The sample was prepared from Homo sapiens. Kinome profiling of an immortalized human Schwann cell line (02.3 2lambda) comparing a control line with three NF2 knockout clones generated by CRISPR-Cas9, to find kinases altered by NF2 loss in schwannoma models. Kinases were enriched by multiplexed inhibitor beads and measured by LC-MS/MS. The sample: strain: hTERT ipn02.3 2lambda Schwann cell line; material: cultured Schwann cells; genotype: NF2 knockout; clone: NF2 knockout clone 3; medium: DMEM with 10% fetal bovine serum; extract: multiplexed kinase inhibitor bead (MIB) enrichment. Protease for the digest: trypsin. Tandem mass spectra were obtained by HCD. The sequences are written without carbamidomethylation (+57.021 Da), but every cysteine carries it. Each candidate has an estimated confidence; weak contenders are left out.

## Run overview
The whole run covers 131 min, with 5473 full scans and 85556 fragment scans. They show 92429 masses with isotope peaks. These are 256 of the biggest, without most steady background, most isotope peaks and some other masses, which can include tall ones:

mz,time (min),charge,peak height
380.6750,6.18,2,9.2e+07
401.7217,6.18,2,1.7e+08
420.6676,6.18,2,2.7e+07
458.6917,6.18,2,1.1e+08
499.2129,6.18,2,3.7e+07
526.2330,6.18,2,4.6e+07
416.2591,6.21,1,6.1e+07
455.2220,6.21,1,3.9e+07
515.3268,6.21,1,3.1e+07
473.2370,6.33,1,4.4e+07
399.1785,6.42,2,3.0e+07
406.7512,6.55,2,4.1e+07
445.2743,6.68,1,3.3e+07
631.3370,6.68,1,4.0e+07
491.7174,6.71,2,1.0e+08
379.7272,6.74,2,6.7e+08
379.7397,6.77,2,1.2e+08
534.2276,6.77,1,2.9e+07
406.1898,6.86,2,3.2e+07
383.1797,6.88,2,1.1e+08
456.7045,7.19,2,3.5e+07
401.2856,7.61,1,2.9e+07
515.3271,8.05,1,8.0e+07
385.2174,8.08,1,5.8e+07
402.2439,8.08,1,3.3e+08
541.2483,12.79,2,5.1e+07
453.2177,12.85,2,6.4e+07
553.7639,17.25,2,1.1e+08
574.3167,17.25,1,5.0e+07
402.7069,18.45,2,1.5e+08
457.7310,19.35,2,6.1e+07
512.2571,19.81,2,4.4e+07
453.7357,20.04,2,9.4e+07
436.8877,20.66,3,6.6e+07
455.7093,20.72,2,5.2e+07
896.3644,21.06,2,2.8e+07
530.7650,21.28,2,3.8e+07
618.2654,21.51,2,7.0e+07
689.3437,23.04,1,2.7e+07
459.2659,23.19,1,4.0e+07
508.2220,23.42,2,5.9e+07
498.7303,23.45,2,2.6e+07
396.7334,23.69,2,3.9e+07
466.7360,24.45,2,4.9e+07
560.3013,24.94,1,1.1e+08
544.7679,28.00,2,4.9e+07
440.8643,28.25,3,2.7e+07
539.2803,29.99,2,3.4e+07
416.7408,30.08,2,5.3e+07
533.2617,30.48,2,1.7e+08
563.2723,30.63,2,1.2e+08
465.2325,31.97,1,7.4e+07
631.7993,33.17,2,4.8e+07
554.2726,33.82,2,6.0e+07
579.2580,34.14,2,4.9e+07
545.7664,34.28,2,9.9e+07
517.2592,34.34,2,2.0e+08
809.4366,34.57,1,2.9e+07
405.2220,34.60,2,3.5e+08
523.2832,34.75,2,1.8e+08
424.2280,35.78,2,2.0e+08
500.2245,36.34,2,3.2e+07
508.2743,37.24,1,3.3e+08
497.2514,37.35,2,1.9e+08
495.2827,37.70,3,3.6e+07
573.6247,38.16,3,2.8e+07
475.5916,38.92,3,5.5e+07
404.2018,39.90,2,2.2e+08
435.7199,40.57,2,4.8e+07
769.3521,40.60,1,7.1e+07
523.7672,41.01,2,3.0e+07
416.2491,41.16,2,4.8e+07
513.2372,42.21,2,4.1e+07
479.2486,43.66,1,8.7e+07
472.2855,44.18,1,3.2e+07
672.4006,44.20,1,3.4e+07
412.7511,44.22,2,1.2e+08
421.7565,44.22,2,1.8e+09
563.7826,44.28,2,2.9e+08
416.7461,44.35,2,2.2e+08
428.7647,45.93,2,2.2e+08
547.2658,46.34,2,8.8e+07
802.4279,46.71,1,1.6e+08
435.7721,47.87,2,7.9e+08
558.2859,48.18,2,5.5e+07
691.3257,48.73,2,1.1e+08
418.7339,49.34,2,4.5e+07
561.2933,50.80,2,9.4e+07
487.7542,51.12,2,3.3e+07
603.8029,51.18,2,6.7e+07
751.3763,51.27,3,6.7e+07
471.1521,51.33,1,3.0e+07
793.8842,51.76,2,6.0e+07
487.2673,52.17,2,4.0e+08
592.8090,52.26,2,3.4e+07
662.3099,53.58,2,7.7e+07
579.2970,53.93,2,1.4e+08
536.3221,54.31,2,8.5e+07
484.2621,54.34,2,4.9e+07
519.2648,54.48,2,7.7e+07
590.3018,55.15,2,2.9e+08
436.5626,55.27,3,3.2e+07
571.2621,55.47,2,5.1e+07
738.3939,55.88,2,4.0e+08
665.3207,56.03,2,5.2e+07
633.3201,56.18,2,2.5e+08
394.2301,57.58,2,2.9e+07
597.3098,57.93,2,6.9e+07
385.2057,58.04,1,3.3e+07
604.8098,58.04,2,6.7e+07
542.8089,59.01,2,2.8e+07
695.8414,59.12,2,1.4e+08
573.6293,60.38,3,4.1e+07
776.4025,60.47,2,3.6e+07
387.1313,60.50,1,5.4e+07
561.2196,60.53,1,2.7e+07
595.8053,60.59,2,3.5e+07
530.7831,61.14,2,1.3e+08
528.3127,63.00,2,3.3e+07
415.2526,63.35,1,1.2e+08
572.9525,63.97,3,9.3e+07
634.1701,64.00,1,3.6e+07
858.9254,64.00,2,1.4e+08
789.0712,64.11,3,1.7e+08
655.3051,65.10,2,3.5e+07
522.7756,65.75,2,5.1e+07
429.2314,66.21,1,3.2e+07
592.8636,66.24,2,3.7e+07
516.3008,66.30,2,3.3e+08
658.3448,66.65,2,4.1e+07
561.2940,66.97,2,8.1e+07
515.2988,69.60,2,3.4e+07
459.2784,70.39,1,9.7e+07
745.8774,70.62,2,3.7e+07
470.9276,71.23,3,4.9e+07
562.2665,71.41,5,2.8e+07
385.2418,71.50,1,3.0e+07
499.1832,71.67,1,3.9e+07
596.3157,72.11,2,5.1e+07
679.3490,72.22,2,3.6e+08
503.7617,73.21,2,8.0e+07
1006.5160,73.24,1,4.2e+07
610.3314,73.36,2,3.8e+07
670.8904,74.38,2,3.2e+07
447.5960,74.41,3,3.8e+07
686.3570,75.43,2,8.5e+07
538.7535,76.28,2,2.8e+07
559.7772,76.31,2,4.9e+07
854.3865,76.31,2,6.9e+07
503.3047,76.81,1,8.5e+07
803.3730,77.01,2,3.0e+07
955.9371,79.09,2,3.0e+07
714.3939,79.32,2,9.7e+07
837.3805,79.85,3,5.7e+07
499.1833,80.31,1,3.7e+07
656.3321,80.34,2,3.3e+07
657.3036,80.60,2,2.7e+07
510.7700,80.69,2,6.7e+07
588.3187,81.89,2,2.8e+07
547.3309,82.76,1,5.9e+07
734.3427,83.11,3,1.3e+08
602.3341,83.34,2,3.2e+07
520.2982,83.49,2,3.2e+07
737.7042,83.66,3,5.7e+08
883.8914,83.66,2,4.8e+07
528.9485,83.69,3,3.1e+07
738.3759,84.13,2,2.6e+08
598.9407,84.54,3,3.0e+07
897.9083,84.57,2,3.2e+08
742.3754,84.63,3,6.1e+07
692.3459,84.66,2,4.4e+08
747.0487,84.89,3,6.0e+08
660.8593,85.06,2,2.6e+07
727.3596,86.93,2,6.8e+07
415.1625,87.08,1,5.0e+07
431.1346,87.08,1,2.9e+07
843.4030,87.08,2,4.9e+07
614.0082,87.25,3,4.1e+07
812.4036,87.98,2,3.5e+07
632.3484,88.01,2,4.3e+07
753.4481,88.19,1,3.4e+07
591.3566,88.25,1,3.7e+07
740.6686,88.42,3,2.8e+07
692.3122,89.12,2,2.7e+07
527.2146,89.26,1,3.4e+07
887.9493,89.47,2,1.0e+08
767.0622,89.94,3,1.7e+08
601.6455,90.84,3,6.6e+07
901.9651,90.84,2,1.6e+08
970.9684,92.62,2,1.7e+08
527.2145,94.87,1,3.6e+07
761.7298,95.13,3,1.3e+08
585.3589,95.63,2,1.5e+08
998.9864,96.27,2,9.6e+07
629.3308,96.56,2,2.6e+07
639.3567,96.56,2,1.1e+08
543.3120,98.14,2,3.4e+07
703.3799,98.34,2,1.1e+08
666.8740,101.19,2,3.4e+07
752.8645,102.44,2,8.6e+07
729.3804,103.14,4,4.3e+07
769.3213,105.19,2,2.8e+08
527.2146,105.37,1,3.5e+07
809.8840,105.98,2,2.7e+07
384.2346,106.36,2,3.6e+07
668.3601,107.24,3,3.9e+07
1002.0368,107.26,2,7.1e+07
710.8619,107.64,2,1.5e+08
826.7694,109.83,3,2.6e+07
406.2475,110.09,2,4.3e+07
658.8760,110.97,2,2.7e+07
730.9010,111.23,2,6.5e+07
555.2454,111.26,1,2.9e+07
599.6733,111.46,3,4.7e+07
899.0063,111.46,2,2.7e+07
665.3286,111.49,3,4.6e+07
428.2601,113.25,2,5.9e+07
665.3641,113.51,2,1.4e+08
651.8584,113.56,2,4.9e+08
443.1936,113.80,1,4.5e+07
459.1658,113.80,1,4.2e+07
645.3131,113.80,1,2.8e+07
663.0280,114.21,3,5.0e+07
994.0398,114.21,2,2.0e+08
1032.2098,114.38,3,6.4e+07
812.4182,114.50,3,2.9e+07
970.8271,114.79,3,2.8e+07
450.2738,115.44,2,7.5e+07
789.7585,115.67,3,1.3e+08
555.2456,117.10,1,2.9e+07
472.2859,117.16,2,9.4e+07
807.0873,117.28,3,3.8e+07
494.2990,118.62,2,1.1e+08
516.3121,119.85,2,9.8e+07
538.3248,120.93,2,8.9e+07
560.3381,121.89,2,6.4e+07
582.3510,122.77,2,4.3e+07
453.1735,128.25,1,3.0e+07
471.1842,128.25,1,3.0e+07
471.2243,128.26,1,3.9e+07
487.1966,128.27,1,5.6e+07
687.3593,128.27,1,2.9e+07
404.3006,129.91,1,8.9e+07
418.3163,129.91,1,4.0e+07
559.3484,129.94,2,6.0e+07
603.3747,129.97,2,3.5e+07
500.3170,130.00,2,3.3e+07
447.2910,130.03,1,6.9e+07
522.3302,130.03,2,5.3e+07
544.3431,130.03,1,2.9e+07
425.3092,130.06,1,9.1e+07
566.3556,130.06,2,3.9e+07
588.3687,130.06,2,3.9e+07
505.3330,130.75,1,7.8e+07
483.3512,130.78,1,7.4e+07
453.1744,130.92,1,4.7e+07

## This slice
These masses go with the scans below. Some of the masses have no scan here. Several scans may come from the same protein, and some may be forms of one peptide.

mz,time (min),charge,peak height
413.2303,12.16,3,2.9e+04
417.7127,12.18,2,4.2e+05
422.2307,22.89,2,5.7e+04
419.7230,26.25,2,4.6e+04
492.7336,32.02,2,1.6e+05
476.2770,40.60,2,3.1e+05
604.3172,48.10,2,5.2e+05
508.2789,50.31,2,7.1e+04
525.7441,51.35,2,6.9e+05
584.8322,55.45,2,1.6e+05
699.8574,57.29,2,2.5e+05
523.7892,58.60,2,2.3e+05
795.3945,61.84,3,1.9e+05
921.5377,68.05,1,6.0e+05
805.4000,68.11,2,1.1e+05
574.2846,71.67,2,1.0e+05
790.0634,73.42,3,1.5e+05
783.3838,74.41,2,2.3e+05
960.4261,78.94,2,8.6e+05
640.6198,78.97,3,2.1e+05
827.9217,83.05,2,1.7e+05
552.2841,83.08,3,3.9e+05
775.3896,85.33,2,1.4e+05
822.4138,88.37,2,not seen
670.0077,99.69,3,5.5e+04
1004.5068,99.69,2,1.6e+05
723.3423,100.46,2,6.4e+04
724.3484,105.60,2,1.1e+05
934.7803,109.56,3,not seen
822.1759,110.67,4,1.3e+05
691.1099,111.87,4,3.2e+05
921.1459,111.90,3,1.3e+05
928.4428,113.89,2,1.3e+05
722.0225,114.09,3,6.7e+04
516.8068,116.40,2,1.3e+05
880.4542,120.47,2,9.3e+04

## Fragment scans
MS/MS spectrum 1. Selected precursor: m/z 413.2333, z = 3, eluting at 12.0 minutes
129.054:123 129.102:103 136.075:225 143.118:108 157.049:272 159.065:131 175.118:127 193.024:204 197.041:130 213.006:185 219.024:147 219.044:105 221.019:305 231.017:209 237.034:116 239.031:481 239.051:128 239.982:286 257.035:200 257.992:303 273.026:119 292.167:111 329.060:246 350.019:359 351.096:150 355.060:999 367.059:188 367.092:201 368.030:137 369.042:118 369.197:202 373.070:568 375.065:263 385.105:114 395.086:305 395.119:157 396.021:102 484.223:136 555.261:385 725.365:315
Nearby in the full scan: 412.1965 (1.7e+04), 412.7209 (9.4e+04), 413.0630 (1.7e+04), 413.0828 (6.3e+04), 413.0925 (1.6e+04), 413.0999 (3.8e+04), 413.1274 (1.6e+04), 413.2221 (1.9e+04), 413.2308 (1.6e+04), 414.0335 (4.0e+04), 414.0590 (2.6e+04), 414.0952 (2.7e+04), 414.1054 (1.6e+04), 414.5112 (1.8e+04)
Fragment ions: 175.118 (y1 +R), 369.197 (y3 +GH), 484.223 (y4 +D), 555.261 (y5 +A), 725.365 (y7 +GI)
Match: SAVRVGIADGHR [probable, 90%]
From: ATP-dependent 6-phosphofructokinase, platelet type (PFKP, Q01813)

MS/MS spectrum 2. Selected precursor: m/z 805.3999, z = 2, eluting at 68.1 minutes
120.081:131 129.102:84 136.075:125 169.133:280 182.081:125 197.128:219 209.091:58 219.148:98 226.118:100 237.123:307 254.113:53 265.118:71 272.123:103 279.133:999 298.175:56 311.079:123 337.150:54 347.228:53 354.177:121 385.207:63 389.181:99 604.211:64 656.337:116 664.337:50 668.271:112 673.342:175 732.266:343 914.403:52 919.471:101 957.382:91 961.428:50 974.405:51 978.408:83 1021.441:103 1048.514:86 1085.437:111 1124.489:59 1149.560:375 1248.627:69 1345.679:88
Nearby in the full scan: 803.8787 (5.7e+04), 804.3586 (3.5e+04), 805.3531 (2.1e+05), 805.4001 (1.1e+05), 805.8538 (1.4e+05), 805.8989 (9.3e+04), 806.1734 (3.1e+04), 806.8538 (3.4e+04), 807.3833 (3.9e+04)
Fragment ions: 347.228 (y3 +SLK), 919.471 (y8), 1048.514 (y9 +E), 1149.560 (y10 +T), 1248.627 (y11 +V), 1345.679 (y12 +P), 673.342 (y12²⁺), 265.118 (b2 +TY), 129.102 (y1-H2O), 664.337 (y12-H2O²⁺), 237.123 (a2), 298.175 (int PVT), 136.075 (Y immonium)
Match: TYPVTEDESLQSLK [probable, 90%]
From: Inhibitor of nuclear factor kappa-B kinase subunit beta (IKBKB, O14920)

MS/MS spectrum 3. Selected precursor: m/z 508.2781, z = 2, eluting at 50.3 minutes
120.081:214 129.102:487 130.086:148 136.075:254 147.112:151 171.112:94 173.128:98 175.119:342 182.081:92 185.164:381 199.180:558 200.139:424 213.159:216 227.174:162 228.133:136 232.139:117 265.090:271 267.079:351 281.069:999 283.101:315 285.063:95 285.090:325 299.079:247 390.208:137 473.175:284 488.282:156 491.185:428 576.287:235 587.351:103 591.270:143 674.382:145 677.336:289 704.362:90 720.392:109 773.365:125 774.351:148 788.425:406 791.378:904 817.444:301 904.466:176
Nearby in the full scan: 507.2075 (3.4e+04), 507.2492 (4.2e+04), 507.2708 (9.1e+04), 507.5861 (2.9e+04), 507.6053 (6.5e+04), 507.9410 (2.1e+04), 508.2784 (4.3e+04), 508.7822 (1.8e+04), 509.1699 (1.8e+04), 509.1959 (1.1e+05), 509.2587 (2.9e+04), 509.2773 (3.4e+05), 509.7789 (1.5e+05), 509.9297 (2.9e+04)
Fragment ions: 175.119 (y1 +R), 488.282 (y4 +LAE), 587.351 (y5 +V), 674.382 (y6 +S), 788.425 (y7 +N), 228.133 (b2 +NL), 200.139 (a2)
Match: NLNSVLAER [secure, 99%]
From: Inhibitor of nuclear factor kappa-B kinase subunit beta (IKBKB, O14920)

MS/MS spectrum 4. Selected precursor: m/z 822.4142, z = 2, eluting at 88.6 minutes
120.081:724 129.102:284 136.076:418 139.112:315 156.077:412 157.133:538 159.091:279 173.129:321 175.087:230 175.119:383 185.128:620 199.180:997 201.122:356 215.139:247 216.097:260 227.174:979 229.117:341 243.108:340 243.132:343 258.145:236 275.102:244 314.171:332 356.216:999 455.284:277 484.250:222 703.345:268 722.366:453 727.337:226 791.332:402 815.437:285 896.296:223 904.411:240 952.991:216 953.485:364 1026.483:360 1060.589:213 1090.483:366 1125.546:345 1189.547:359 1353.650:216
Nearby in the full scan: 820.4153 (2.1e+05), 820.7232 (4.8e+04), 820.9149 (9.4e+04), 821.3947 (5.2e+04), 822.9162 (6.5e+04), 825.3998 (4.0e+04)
Fragment ions: 156.077 (y1 +H), 243.108 (y2 +S), 791.332 (y7), 904.411 (y8 +I), 1090.483 (y10 +DA), 1189.547 (y11 +V), 227.174 (b2 +II), 356.216 (b3 +E), 455.284 (b4 +V), 727.337 (y7-CH4SO), 1026.483 (y10-CH4SO), 1125.546 (y11-CH4SO), 1353.650 (y13-CH4SO), 199.180 (a2), 314.171 (int VVD)
Match: IIEVVDAIM(+15.99)TTAQSH [secure, 99%]
From: ATP-dependent 6-phosphofructokinase, platelet type (PFKP, Q01813)

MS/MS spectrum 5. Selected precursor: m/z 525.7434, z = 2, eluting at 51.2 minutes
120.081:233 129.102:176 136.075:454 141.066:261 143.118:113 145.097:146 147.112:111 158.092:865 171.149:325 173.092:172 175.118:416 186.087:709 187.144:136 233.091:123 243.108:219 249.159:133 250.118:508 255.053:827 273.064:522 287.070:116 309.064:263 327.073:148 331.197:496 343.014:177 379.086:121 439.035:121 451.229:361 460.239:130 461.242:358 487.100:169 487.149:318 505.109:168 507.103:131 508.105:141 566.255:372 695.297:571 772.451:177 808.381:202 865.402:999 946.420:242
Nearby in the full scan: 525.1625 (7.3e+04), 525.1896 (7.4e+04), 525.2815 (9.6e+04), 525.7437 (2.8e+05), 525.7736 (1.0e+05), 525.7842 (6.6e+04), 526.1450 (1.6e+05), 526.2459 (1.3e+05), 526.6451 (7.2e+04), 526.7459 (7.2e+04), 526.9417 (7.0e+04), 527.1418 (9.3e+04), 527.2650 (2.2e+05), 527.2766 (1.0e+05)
Fragment ions: 175.118 (y1 +R), 451.229 (y3 +FE), 566.255 (y4 +D), 695.297 (y5 +E), 808.381 (y6 +L), 865.402 (y7 +G), 186.087 (b2 +NA), 243.108 (b3 +G), 158.092 (a2), 120.081 (F immonium)
Match: NAGLEDFER [secure, 99%]
From: cAMP-dependent protein kinase catalytic subunit beta (PRKACB, P22694)

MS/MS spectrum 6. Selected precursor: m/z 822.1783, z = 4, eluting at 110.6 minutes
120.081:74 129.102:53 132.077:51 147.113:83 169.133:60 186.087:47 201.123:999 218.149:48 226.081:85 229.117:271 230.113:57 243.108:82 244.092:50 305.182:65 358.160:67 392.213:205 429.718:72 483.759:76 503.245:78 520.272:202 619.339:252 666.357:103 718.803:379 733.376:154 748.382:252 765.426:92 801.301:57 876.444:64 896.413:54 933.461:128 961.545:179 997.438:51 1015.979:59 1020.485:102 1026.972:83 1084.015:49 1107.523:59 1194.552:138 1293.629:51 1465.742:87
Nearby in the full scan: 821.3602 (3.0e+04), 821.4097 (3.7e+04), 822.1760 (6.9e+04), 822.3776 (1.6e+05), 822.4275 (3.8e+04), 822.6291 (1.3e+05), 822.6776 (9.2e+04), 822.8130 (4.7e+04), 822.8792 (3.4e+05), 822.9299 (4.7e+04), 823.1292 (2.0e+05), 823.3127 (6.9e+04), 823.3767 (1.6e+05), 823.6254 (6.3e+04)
Fragment ions: 666.357 (y6), 765.426 (y7 +V), 961.545 (y9 +PV), 483.759 (b8²⁺), 1465.742 (b13), 733.376 (b13²⁺), 120.081 (F immonium)
Match: RPIHLSFDVDGLDPSFTPATGTPVVGGLTYR [uncertain, 60%]
From: Arginase-1 (ARG1, P05089), if the peptide is right

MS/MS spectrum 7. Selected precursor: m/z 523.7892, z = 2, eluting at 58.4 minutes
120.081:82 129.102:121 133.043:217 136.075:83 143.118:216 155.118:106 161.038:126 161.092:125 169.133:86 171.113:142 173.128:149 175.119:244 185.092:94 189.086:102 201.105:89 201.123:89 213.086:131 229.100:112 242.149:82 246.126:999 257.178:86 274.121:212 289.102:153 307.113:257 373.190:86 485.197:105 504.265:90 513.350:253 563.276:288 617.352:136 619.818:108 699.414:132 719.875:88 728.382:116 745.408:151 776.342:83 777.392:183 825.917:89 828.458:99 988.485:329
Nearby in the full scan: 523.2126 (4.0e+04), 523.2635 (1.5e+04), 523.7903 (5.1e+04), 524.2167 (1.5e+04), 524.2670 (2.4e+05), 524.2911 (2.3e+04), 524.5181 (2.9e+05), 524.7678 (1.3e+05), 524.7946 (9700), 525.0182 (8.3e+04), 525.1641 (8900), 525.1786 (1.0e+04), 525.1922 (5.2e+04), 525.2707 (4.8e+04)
Fragment ions: 504.265 (y4), 617.352 (y5 +I), 745.408 (y6 +Q), 189.086 (b2 +TS), 129.102 (y1-H2O), 728.382 (y6-NH3), 161.092 (a2)
Match: TSIQIDLEK [probable, 90%]
From: Inhibitor of nuclear factor kappa-B kinase subunit beta (IKBKB, O14920)

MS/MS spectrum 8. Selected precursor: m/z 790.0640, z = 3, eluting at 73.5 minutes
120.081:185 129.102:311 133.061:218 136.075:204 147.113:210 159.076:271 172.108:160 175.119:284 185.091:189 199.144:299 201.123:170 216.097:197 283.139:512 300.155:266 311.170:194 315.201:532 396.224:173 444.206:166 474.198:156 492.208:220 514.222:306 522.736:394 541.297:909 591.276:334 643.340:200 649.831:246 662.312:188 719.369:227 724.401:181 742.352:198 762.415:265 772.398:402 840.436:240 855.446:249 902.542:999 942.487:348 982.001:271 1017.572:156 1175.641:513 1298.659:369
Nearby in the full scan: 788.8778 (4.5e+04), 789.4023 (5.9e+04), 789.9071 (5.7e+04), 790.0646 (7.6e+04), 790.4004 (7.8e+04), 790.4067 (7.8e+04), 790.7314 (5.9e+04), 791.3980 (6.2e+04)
Fragment ions: 147.113 (y1 +K), 315.201 (y3 +PA), 541.297 (y5 +PE), 1298.659 (y13), 649.831 (y13²⁺), 201.123 (b2 +LS), 724.401 (b7), 855.446 (b8 +M), 129.102 (y1-H2O), 311.170 (b3-H2O), 283.139 (int QPG), 396.224 (int PGQL), 444.206 (int PSTAS)
Match: LSQPGQLMSQPSTASNSLPEPAK [probable, 90%]
From: Inhibitor of nuclear factor kappa-B kinase subunit beta (IKBKB, O14920)

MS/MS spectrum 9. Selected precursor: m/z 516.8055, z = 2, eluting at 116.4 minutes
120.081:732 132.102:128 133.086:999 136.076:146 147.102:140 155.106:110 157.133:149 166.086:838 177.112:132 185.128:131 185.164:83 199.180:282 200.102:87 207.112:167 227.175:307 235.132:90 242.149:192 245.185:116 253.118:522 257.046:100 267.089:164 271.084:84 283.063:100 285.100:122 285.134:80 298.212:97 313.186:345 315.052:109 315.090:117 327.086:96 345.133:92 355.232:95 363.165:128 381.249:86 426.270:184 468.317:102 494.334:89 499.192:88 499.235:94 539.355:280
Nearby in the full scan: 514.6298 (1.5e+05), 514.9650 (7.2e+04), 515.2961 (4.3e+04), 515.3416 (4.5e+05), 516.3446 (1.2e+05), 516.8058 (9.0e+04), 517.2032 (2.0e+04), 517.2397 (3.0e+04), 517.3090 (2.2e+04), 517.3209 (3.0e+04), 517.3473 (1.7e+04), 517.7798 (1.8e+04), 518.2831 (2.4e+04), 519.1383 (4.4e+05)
Fragment ions: 166.086 (y1 +F), 253.118 (y2 +S), 227.175 (b2 +LL), 468.317 (b4 +LQ), 539.355 (b5 +A), 363.165 (y3-H2O), 199.180 (a2), 313.186 (int LQA), 355.232 (int LLQ), 426.270 (int LLQA), 120.081 (F immonium)
Match: LLLQAIQSF [secure, 99%]
From: Inhibitor of nuclear factor kappa-B kinase subunit beta (IKBKB, O14920)

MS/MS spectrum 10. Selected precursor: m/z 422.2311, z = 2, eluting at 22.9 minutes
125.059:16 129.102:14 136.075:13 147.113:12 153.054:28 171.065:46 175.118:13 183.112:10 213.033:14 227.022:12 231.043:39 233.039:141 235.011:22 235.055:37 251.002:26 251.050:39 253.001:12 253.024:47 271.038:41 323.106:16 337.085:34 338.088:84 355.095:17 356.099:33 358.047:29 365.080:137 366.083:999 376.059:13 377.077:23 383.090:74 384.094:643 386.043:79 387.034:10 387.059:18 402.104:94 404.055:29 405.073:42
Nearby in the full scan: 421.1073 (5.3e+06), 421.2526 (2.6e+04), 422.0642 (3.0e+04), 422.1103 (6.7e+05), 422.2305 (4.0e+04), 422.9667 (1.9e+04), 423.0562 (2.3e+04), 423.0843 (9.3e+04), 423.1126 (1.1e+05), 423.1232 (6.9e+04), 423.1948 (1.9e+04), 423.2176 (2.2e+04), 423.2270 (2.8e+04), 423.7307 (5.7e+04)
Fragment ions: no ion series assigned
Match: unknown

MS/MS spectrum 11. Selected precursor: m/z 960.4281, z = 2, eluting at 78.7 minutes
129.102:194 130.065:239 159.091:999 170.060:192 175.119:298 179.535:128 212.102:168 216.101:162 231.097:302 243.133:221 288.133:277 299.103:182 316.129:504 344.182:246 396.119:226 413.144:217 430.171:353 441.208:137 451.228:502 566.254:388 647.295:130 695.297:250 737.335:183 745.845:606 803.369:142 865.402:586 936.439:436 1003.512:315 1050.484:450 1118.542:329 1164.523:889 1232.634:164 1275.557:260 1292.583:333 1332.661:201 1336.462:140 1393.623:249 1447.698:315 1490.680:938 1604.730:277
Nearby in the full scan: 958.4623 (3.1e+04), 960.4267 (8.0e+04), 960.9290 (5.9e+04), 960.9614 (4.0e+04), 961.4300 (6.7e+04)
Compared with scan 5, this peptide measures about 869.37 Da heavier. Shared peaks include that scan's y1, y3, y4, y5 and y7.
Fragment ions: 175.119 (y1 +R), 451.228 (y3 +FE), 566.254 (y4 +D), 695.297 (y5 +E), 865.402 (y7 +GL), 936.439 (y8 +A), 1050.484 (y9 +N), 1164.523 (y10 +N), 1292.583 (y11 +Q), 1393.623 (y12 +T), 1490.680 (y13 +P), 745.845 (y13²⁺), 1604.730 (y14 +N), 316.129 (b2 +WE), 430.171 (b3 +N), 1275.557 (y11-NH3), 737.335 (y13-NH3²⁺), 413.144 (b3-NH3), 288.133 (a2), 212.102 (int NP), 243.133 (int LE), 441.208 (int NPTQ), 159.091 (W immonium)
Match: WENPTQNNAGLEDFER [secure, 99%]
From: cAMP-dependent protein kinase catalytic subunit beta (PRKACB, P22694)

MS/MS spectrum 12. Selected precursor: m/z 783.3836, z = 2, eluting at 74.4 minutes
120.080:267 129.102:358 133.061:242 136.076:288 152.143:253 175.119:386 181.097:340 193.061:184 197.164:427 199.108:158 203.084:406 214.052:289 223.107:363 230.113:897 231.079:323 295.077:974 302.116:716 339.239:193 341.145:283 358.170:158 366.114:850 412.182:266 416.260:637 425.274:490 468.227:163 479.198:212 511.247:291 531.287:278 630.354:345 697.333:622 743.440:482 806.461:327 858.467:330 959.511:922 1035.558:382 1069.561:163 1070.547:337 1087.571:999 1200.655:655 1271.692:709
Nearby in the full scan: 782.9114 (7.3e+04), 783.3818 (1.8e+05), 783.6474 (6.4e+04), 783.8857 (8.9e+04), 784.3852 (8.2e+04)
Fragment ions: 175.119 (y1 +R), 416.260 (y3 +LQ), 531.287 (y4 +D), 630.354 (y5 +V), 743.440 (y6 +I), 858.467 (y7 +D), 959.511 (y8 +T), 1087.571 (y9 +Q), 1200.655 (y10 +L), 1271.692 (y11 +A), 295.077 (b2 +M(+15.99)M(+15.99)), 366.114 (b3 +A), 479.198 (b4 +L), 1069.561 (y9-H2O), 1070.547 (y9-NH3), 231.079 (b2-CH4SO), 302.116 (b3-CH4SO), 230.113 (int QT)
Match: M(+15.99)M(+15.99)ALQTDIVDLQR [secure, 99%]
From: Inhibitor of nuclear factor kappa-B kinase subunit beta (IKBKB, O14920)

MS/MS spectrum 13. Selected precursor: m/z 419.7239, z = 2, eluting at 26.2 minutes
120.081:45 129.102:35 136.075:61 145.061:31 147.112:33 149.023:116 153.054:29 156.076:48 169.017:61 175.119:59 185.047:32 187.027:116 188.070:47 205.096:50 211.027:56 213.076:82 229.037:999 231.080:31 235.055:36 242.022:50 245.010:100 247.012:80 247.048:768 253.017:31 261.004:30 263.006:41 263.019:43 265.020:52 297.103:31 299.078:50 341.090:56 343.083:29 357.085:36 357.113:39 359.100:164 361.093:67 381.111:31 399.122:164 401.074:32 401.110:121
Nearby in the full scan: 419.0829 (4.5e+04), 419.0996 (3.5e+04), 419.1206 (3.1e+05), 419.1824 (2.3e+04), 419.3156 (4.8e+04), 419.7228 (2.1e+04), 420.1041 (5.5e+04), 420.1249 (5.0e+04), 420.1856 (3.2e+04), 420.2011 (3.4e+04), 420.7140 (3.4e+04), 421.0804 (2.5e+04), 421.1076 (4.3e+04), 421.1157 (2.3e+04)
Fragment ions: no ion series assigned
Match: unassigned

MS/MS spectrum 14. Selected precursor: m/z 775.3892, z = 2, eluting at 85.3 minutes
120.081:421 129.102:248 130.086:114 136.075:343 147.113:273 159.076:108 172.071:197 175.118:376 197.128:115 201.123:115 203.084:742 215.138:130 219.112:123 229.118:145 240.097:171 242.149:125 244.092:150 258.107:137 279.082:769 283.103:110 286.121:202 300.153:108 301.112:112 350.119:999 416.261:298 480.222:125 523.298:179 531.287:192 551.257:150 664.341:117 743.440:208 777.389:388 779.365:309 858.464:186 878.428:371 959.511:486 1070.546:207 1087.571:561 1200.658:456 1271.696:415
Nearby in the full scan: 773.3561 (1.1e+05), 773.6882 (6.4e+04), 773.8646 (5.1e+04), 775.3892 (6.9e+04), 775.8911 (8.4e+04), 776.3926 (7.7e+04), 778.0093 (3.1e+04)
Against scan 12, the neutral mass is about 15.99 Da lighter. The peaks in common include that scan's y3, y4, y6, y7, y8, y9, y10 and y11. Shifted by that mass: scan 12's b2 to 279.082, b3 to 350.119.
Fragment ions: 175.118 (y1 +R), 416.261 (y3 +LQ), 531.287 (y4 +D), 743.440 (y6 +IV), 858.464 (y7 +D), 959.511 (y8 +T), 1087.571 (y9 +Q), 1200.658 (y10 +L), 1271.696 (y11 +A), 279.082 (b2 +MM(+15.99)), 350.119 (b3 +A), 1070.546 (y9-NH3), 286.121 (b3-CH4SO), 201.123 (int DI-CO), 229.118 (int DI), 242.149 (int LQ)
Match: MM(+15.99)ALQTDIVDLQR [uncertain, 55%]; else M(+15.99)MALQTDIVDLQR [uncertain, 40%]
From: Inhibitor of nuclear factor kappa-B kinase subunit beta (IKBKB, O14920)

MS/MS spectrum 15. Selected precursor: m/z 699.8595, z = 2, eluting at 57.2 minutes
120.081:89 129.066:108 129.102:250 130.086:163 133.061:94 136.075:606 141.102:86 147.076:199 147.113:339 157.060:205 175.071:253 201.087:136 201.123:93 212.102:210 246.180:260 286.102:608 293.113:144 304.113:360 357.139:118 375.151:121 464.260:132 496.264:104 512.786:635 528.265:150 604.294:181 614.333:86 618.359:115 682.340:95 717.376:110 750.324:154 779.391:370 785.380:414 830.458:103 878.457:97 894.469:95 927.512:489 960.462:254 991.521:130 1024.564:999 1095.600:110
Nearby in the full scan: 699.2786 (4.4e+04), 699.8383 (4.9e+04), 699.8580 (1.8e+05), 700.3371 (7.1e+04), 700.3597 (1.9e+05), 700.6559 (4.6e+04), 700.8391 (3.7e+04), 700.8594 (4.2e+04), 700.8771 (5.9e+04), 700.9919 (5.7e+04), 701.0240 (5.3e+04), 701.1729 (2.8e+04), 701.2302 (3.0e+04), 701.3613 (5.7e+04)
Fragment ions: 147.113 (y1 +K), 246.180 (y2 +V), 604.294 (y5 +NED), 717.376 (y6 +I), 830.458 (y7 +L), 927.512 (y8 +P), 464.260 (y8²⁺), 1024.564 (y9 +P), 512.786 (y9²⁺), 1095.600 (y10 +A), 175.071 (b2 +SS), 304.113 (b3 +E), 375.151 (b4 +A), 682.340 (b7 +PPL), 129.102 (y1-H2O), 130.086 (y1-NH3), 157.060 (b2-H2O), 286.102 (b3-H2O), 357.139 (b4-H2O), 147.076 (a2), 201.087 (int EA)
Match: SSEAPPLINEDVK [secure, 99%]
From: Dolichyl-diphosphooligosaccharide--protein glycosyltransferase subunit 1 (RPN1, P04843)

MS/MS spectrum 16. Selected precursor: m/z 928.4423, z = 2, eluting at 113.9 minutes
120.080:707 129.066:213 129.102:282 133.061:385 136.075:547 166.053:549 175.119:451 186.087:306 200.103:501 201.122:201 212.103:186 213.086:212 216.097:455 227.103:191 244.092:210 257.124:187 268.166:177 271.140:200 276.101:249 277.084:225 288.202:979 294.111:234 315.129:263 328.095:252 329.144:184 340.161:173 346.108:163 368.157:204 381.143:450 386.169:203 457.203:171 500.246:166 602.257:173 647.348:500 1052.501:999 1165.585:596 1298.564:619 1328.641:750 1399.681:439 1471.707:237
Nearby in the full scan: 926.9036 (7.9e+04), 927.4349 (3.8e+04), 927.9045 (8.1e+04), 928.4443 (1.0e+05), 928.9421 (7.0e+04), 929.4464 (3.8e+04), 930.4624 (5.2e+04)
Fragment ions: 175.119 (y1 +R), 288.202 (y2 +I), 647.348 (y5 +PFD), 1052.501 (y8 +FEE), 1165.585 (y9 +I), 1328.641 (y10 +Y), 1399.681 (y11 +A), 200.103 (b3 +AAG), 271.140 (b4 +A), 386.169 (b5 +D), 457.203 (b6 +A), 368.157 (b5-H2O), 129.066 (int AG), 227.103 (int EP), 244.092 (int GAD), 315.129 (int AGAD), 329.144 (int ADAA), 120.080 (F immonium), 136.075 (Y immonium)
Match: AAGADAAYIFEEPFDIR [secure, 99%]
From: ATP-dependent 6-phosphofructokinase, platelet type (PFKP, Q01813)

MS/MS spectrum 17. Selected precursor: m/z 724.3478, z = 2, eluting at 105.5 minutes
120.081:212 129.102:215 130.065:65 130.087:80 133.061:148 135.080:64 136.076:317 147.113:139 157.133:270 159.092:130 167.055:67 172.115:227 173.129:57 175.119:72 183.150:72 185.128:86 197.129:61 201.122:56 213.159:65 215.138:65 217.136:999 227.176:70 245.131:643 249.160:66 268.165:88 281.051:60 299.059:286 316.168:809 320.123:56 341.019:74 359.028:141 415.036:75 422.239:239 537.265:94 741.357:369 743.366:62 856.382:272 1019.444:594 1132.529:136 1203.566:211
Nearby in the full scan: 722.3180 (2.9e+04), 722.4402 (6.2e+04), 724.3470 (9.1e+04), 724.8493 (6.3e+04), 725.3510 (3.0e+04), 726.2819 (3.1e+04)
Fragment ions: 147.113 (y1 +K), 422.239 (y4 +GFA), 537.265 (y5 +D), 741.357 (y7 +GF), 856.382 (y8 +D), 1019.444 (y9 +Y), 1132.529 (y10 +I), 1203.566 (y11 +A), 245.131 (b2 +ML), 316.168 (b3 +A), 129.102 (y1-H2O), 130.087 (y1-NH3), 201.122 (y2-NH3), 217.136 (a2), 157.133 (int LA-CO), 185.128 (int LA), 320.123 (int DGF), 120.081 (F immonium), 136.076 (Y immonium)
Match: MLAIYDGFDGFAK [secure, 99%]
From: ATP-dependent 6-phosphofructokinase, platelet type (PFKP, Q01813)

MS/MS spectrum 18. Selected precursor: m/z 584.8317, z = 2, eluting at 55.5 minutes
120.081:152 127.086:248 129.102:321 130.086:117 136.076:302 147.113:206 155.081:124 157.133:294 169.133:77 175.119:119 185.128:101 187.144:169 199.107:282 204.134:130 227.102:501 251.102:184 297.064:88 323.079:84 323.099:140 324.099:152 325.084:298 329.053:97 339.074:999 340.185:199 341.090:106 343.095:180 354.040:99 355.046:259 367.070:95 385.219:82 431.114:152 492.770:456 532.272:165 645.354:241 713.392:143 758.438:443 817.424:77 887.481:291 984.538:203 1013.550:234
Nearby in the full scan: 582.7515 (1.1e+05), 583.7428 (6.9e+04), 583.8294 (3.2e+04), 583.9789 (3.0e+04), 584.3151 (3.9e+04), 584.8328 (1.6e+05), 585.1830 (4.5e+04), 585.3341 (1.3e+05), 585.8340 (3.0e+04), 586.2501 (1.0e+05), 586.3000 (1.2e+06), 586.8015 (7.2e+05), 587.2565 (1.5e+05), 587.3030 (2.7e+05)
Fragment ions: 147.113 (y1 +K), 532.272 (y4 +EQQ), 645.354 (y5 +L), 758.438 (y6 +L), 887.481 (y7 +E), 984.538 (y8 +P), 492.770 (y8²⁺), 185.128 (b2 +LA), 129.102 (y1-H2O), 130.086 (y1-NH3), 385.219 (y3-H2O), 157.133 (a2), 340.185 (int PEL)
Match: LAPELLEQQK [secure, 99%]
From: Inhibitor of nuclear factor kappa-B kinase subunit beta (IKBKB, O14920)

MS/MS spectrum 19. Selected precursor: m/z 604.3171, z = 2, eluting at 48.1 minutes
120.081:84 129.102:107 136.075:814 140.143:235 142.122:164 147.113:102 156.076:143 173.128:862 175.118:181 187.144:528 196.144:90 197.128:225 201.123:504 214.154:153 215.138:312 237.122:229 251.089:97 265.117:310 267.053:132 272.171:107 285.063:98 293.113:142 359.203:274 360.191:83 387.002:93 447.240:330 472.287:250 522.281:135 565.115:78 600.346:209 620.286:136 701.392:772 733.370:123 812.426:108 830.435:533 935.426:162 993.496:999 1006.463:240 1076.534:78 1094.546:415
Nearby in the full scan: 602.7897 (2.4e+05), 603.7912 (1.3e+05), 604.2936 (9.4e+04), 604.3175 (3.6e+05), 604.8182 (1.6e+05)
Fragment ions: 175.118 (y1 +R), 272.171 (y2 +P), 359.203 (y3 +S), 472.287 (y4 +I), 600.346 (y5 +Q), 701.392 (y6 +T), 830.435 (y7 +E), 993.496 (y8 +Y), 1094.546 (y9 +T), 215.138 (b2 +IT), 812.426 (y7-H2O), 1076.534 (y9-H2O), 197.128 (b2-H2O), 360.191 (b3-H2O), 187.144 (a2), 173.128 (int IS-CO), 201.123 (int IS), 237.122 (int TY-CO), 265.117 (int TY), 293.113 (int YE), 136.075 (Y immonium)
Match: ITYETQISPR [secure, 99%]
From: Inhibitor of nuclear factor kappa-B kinase subunit beta (IKBKB, O14920)

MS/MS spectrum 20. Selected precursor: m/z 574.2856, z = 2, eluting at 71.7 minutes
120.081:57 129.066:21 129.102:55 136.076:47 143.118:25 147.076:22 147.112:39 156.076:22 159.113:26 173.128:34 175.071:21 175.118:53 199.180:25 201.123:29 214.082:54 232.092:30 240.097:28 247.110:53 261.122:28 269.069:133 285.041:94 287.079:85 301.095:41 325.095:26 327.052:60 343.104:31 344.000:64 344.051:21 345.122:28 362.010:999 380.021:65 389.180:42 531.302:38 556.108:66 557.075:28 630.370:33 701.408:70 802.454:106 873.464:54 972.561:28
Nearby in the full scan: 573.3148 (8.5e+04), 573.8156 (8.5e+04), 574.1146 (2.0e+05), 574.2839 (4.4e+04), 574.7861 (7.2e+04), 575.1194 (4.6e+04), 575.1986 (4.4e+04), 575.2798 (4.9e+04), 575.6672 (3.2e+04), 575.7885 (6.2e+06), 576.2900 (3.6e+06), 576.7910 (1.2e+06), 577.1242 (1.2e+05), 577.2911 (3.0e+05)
Fragment ions: 147.112 (y1 +K), 701.408 (y6), 129.102 (y1-H2O)
Match: SM(+15.99)PDVDLNLK [outside chance, 30%]
From: Neuroblast differentiation-associated protein AHNAK (AHNAK, Q09666), if the peptide is right

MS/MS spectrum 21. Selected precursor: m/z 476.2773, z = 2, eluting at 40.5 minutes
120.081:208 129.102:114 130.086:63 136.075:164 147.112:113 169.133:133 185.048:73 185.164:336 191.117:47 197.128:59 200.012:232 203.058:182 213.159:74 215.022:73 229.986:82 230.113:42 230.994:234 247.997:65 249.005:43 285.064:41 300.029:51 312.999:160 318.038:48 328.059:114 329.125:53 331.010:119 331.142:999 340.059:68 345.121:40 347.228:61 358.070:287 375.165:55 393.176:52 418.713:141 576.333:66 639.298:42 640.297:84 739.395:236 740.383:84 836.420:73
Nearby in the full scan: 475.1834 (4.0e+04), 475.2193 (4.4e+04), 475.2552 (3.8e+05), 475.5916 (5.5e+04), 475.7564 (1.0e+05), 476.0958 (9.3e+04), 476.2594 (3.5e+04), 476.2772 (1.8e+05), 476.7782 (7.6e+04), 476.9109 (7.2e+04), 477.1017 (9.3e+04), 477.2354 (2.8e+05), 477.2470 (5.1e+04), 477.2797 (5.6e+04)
Fragment ions: 147.112 (y1 +K), 347.228 (y3 +LS), 576.333 (y5 +TQ), 739.395 (y6 +Y), 213.159 (b2 +VI), 129.102 (y1-H2O), 130.086 (y1-NH3), 185.164 (a2), 375.165 (int YTQ-H2O), 393.176 (int YTQ), 136.075 (Y immonium)
Match: VIYTQLSK [secure, 98%]
From: Inhibitor of nuclear factor kappa-B kinase subunit beta (IKBKB, O14920)

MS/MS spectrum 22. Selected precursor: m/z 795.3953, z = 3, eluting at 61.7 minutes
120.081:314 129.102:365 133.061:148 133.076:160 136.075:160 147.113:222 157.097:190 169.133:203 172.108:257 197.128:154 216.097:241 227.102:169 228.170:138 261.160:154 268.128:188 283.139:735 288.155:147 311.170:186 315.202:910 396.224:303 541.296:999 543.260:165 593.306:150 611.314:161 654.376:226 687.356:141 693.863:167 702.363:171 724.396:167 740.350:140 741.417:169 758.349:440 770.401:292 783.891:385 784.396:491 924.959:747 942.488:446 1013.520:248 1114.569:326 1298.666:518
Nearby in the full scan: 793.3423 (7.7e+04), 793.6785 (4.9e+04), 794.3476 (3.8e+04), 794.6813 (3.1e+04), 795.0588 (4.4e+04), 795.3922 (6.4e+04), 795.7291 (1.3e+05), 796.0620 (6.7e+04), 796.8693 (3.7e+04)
Relative to scan 8, the neutral mass is about 15.99 Da heavier. Recurring here: scan 8's b7, y1, y3, y5 and y13.
Fragment ions: 147.113 (y1 +K), 315.202 (y3 +PA), 541.296 (y5 +PE), 654.376 (y6 +L), 741.417 (y7 +S), 942.488 (y9 +SN), 1013.520 (y10 +A), 1114.569 (y11 +T), 1298.666 (y13 +PS), 611.314 (b6), 724.396 (b7 +L), 129.102 (y1-H2O), 311.170 (b3-H2O), 593.306 (b6-H2O), 283.139 (int QPG), 396.224 (int PGQL), 543.260 (int PGQLM(+15.99))
Match: LSQPGQLM(+15.99)SQPSTASNSLPEPAK [secure, 99%]
From: Inhibitor of nuclear factor kappa-B kinase subunit beta (IKBKB, O14920)

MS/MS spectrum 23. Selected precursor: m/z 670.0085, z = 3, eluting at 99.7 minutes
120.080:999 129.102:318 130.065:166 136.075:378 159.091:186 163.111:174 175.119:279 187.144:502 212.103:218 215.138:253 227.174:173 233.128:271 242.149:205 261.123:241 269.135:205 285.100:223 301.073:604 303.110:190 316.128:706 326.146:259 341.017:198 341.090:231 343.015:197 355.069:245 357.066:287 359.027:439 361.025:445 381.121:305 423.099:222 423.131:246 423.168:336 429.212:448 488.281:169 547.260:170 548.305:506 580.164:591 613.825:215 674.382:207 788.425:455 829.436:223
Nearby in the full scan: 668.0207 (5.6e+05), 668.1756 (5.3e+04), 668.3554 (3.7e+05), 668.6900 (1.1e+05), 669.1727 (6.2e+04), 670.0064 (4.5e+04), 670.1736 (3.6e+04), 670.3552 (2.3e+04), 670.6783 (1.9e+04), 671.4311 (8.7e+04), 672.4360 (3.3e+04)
Against scan 3, this peptide measures about 992.46 Da heavier. Shared peaks include scan 3's y1, y4, y6 and y7.
Fragment ions: 175.119 (y1 +R), 488.281 (y4 +LAE), 674.382 (y6 +SV), 788.425 (y7 +N), 613.825 (y11²⁺), 326.146 (int PNN), 120.080 (F immonium), 136.075 (Y immonium)
Match: FSSSLPYPNNLNSVLAER [probable, 90%]
From: Inhibitor of nuclear factor kappa-B kinase subunit beta (IKBKB, O14920)

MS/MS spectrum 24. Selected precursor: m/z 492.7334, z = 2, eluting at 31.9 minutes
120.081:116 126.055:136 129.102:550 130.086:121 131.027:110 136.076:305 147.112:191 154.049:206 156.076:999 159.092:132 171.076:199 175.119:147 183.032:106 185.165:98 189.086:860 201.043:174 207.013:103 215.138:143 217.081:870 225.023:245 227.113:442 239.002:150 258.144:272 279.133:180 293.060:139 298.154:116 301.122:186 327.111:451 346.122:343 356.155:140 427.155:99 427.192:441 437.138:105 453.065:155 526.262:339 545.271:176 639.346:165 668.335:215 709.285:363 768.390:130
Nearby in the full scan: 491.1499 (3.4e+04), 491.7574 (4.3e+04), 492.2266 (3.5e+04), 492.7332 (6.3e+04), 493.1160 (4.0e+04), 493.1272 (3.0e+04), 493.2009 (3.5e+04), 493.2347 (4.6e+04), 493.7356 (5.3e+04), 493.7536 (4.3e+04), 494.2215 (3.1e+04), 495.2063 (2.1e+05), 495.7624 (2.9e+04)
Fragment ions: 156.076 (y1 +H), 227.113 (y2 +A), 356.155 (y3 +E), 427.192 (y4 +A), 526.262 (y5 +V), 639.346 (y6 +L), 768.390 (y7 +E), 217.081 (b2 +SE), 346.122 (b3 +E), 189.086 (a2)
Match: SEELVAEAH [secure, 99%]
From: Inhibitor of nuclear factor kappa-B kinase subunit beta (IKBKB, O14920)

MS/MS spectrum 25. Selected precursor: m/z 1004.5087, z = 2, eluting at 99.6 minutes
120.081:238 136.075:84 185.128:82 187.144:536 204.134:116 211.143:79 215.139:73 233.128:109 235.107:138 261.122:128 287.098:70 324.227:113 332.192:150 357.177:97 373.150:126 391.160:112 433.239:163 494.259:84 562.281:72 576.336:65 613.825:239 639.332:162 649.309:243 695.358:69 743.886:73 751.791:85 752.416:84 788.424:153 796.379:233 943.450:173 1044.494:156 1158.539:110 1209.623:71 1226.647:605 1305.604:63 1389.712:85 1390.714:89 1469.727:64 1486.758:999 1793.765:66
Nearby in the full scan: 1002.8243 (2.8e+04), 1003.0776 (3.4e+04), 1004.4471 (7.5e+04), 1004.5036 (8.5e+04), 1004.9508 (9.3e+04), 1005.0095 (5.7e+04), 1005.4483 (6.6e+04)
Fragment ions: 788.424 (y7), 1226.647 (y11), 613.825 (y11²⁺), 1389.712 (y12 +Y), 695.358 (y12²⁺), 1486.758 (y13 +P), 743.886 (y13²⁺), 235.107 (b2 +FS), 1209.623 (y11-NH3), 1469.727 (y13-NH3), 391.160 (b4-H2O), 185.128 (int LA), 211.143 (int LP), 233.128 (int PY-CO), 261.122 (int PY), 120.081 (F immonium), 136.075 (Y immonium), 1390.714 (y12 iso1)
Match: FSSSLPYPNNLNSVLAER [probable, 90%]
From: Inhibitor of nuclear factor kappa-B kinase subunit beta (IKBKB, O14920)

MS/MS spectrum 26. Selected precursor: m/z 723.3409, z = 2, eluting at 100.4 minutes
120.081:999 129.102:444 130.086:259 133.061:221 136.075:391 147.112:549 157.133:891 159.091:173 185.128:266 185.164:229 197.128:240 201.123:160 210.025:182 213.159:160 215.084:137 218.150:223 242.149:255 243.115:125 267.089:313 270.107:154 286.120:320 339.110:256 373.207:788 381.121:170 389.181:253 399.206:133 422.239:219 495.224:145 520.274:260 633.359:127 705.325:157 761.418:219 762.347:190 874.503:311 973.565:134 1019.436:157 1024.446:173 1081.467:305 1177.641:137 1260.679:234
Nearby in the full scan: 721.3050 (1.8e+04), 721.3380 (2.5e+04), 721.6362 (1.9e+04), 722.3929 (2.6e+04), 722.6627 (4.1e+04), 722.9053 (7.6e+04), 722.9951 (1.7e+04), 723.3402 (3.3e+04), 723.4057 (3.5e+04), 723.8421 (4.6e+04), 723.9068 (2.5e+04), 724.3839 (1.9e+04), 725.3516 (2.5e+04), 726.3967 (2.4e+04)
Fragment ions: no ion series assigned
Match: no confident match

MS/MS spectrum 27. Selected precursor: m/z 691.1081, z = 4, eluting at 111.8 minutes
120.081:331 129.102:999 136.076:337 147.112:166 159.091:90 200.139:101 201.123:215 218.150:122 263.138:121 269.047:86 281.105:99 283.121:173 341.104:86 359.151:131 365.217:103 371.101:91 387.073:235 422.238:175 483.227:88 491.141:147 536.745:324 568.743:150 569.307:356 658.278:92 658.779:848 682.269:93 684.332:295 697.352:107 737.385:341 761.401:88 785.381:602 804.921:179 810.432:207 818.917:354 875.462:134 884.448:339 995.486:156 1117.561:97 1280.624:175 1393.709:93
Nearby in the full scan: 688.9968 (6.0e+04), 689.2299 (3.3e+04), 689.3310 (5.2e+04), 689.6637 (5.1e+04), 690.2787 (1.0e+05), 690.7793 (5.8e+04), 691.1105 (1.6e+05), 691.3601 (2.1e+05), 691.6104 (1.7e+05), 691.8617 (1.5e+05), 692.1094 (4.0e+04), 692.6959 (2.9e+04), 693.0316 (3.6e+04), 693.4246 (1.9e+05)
Fragment ions: 147.112 (y1 +K), 218.150 (y2 +A), 365.217 (y3 +F), 422.238 (y4 +G), 569.307 (y5 +F), 684.332 (y6 +D), 785.381 (y7 +T), 884.448 (y8 +V), 697.352 (b6), 810.432 (b7 +L), 737.385 (b13²⁺), 818.917 (b14²⁺ +Y), 875.462 (b15²⁺ +I), 129.102 (y1-H2O), 200.139 (y2-H2O), 995.486 (y9-NH3), 201.123 (a2), 120.081 (F immonium), 136.076 (Y immonium)
Match: DLKPENLLIDHQGYIQVTDFGFAK [secure, 99%]
From: cAMP-dependent protein kinase catalytic subunit beta (PRKACB, P22694)

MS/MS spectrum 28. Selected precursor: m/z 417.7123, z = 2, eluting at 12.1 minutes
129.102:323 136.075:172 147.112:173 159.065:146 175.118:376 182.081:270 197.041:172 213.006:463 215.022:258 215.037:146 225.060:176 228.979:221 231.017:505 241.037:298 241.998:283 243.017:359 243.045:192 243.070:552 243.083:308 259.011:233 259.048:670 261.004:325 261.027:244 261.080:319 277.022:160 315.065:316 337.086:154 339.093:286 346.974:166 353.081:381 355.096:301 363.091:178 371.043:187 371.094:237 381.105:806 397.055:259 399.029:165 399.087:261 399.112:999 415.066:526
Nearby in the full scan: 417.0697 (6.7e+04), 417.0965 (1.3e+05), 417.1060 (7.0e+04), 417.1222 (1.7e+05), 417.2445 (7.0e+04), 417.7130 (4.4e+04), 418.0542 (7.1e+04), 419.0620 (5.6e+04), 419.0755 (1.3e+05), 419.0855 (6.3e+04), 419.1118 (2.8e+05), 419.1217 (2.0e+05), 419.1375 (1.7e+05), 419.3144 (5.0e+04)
Fragment ions: 147.112 (y1 +K), 129.102 (y1-H2O)
Match: GSEVESVK [uncertain, 60%]
From: cAMP-dependent protein kinase catalytic subunit beta (PRKACB, P22694), if the peptide is right

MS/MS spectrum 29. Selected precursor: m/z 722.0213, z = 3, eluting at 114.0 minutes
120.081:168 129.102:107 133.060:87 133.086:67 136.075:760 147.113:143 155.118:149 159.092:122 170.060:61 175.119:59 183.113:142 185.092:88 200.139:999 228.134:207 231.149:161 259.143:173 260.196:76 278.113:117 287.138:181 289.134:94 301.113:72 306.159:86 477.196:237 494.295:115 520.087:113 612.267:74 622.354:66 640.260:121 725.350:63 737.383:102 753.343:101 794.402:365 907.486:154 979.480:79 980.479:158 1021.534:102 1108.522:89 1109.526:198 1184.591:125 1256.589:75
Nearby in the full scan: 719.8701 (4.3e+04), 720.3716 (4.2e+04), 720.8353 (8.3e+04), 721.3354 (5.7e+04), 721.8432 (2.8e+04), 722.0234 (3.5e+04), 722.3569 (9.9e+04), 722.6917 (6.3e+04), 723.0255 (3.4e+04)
Fragment ions: 147.113 (y1 +K), 260.196 (y2 +L), 494.295 (y4 +YA), 622.354 (y5 +Q), 737.383 (y6 +D), 794.402 (y7 +G), 907.486 (y8 +L), 1021.534 (y9 +N), 1184.591 (y10 +Y), 228.134 (b2 +NL), 129.102 (y1-H2O), 200.139 (a2), 185.092 (int PS), 278.113 (int YN), 301.113 (int GDQ), 477.196 (int PSYE), 640.260 (int PSYEY), 753.343 (int PSYEYL), 136.075 (Y immonium)
Match: NLPSYEYLYNLGDQYALK [secure, 99%]
From: Dolichyl-diphosphooligosaccharide--protein glycosyltransferase subunit 1 (RPN1, P04843)

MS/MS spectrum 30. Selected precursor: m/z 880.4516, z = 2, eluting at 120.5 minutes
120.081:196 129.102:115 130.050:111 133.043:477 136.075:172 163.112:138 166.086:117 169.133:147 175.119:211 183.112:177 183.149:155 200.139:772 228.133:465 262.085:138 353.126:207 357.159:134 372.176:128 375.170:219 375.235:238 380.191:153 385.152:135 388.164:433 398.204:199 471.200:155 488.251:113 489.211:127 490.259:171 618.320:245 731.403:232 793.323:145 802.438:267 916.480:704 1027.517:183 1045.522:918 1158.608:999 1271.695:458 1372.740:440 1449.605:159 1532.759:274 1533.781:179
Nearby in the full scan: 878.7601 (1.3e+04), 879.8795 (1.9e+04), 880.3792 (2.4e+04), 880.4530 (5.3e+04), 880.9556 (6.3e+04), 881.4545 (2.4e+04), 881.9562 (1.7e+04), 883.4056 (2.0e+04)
Fragment ions: 175.119 (y1 +R), 375.235 (y3 +TV), 490.259 (y4 +D), 618.320 (y5 +Q), 731.403 (y6 +I), 802.438 (y7 +A), 916.480 (y8 +N), 1045.522 (y9 +E), 1158.608 (y10 +L), 1271.695 (y11 +L), 1372.740 (y12 +T), 1532.759 (y13 +C), 228.133 (b2 +NL), 388.164 (b3 +C), 489.211 (b4 +T), 1027.517 (y9-H2O), 471.200 (b4-H2O), 200.139 (a2), 262.085 (int CT), 357.159 (int LCT-H2O), 375.170 (int LCT), 488.251 (int LCTL), 133.043 (C(cam) immonium)
Match: NLCTLLENAIQDTVR [secure, 99%]
From: Inhibitor of nuclear factor kappa-B kinase subunit beta (IKBKB, O14920)

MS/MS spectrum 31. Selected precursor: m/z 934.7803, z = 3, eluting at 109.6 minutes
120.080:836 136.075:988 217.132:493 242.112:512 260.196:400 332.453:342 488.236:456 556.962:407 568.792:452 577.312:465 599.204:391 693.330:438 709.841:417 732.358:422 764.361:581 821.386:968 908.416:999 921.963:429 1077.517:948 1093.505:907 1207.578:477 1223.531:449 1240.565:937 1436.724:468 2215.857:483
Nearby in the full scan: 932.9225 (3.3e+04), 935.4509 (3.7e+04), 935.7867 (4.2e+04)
Fragment ions: no ion series assigned
Match: no peptide assigned

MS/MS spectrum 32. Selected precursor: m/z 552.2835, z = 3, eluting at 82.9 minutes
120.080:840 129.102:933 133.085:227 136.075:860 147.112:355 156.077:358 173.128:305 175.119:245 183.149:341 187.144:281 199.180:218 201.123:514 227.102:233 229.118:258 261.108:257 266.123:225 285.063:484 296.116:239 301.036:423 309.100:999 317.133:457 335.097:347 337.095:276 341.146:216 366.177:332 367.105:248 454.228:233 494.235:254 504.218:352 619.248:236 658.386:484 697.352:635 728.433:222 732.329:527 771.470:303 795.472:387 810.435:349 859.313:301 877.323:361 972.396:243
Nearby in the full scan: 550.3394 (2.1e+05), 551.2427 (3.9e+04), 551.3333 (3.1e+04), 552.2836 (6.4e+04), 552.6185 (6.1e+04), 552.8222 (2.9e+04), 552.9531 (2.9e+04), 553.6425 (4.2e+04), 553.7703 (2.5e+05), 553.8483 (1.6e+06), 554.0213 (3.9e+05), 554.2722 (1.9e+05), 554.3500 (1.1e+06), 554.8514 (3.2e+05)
Fragment ions: 504.218 (y4), 619.248 (y5 +D), 732.329 (y6 +I), 229.118 (b2 +DL), 697.352 (b6), 810.435 (b7 +L), 201.123 (a2), 341.146 (int PEN), 366.177 (int IDH), 454.228 (int PENL), 494.235 (int IDHQ), 136.075 (Y immonium)
Match: DLKPENLLIDHQGY [probable, 90%]
From: cAMP-dependent protein kinase catalytic subunit beta (PRKACB, P22694)

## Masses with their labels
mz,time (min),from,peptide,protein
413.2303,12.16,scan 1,SAVRVGIADGHR,PFKP
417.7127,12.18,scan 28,GSEVESVK (uncertain),"PRKACB, if the peptide is right"
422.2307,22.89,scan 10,unlabelled,-
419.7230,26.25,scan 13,unlabelled,-
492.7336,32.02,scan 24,SEELVAEAH,IKBKB
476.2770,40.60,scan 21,VIYTQLSK,IKBKB
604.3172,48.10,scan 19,ITYETQISPR,IKBKB
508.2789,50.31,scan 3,NLNSVLAER,IKBKB
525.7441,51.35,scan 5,NAGLEDFER,PRKACB
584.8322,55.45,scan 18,LAPELLEQQK,IKBKB
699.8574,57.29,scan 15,SSEAPPLINEDVK,RPN1
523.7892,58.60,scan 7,TSIQIDLEK,IKBKB
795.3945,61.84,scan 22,LSQPGQLM(+15.99)SQPSTASNSLPEPAK,IKBKB
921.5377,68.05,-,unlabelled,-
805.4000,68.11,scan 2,TYPVTEDESLQSLK,IKBKB
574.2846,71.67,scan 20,SM(+15.99)PDVDLNLK (only a guess),"AHNAK, if the peptide is right"
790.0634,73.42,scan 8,LSQPGQLMSQPSTASNSLPEPAK,IKBKB
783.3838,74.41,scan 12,M(+15.99)M(+15.99)ALQTDIVDLQR,IKBKB
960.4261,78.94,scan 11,WENPTQNNAGLEDFER,PRKACB
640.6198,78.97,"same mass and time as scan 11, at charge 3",WENPTQNNAGLEDFER,PRKACB
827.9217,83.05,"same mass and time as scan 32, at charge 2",DLKPENLLIDHQGY,PRKACB
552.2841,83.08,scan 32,DLKPENLLIDHQGY,PRKACB
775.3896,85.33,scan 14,MM(+15.99)ALQTDIVDLQR (site uncertain),IKBKB
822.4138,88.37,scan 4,IIEVVDAIM(+15.99)TTAQSH,PFKP
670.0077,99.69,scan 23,FSSSLPYPNNLNSVLAER,IKBKB
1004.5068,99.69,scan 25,FSSSLPYPNNLNSVLAER,IKBKB
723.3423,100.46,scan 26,unlabelled,-
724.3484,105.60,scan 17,MLAIYDGFDGFAK,PFKP
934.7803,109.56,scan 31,unlabelled,-
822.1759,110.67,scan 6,RPIHLSFDVDGLDPSFTPATGTPVVGGLTYR (uncertain),"ARG1, if the peptide is right"
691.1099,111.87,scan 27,DLKPENLLIDHQGYIQVTDFGFAK,PRKACB
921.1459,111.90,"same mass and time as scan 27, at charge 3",DLKPENLLIDHQGYIQVTDFGFAK,PRKACB
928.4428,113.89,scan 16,AAGADAAYIFEEPFDIR,PFKP
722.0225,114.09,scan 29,NLPSYEYLYNLGDQYALK,RPN1
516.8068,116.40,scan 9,LLLQAIQSF,IKBKB
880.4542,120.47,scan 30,NLCTLLENAIQDTVR,IKBKB

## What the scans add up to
- Scans 1, 4, 16 and 17: 4 peptides of ATP-dependent 6-phosphofructokinase, platelet type (PFKP, Q01813). These scans cover residues 194-208, 431-455 and 597-613 of its 784 residues.
- Scans 2, 3, 7, 8, 9, 12, 14, 18, 19, 21, 22, 23, 24, 25 and 30: 12 peptides of Inhibitor of nuclear factor kappa-B kinase subunit beta (IKBKB, O14920). These scans cover residues 189-198, 255-272, 324-337, 395-404, 488-496, 537-549, 593-601, 607-614, 681-703 and 705-728 of its 756 residues.
- Scans 5, 11, 27 and 32: 4 peptides of cAMP-dependent protein kinase catalytic subunit beta (PRKACB, P22694). These scans cover residues 31-46 and 167-190 of its 351 residues. Scan 28 may belong here too.
- Scans 15 and 29: 2 peptides of Dolichyl-diphosphooligosaccharide--protein glycosyltransferase subunit 1 (RPN1, P04843). These scans cover residues 25-37 and 335-352 of its 607 residues.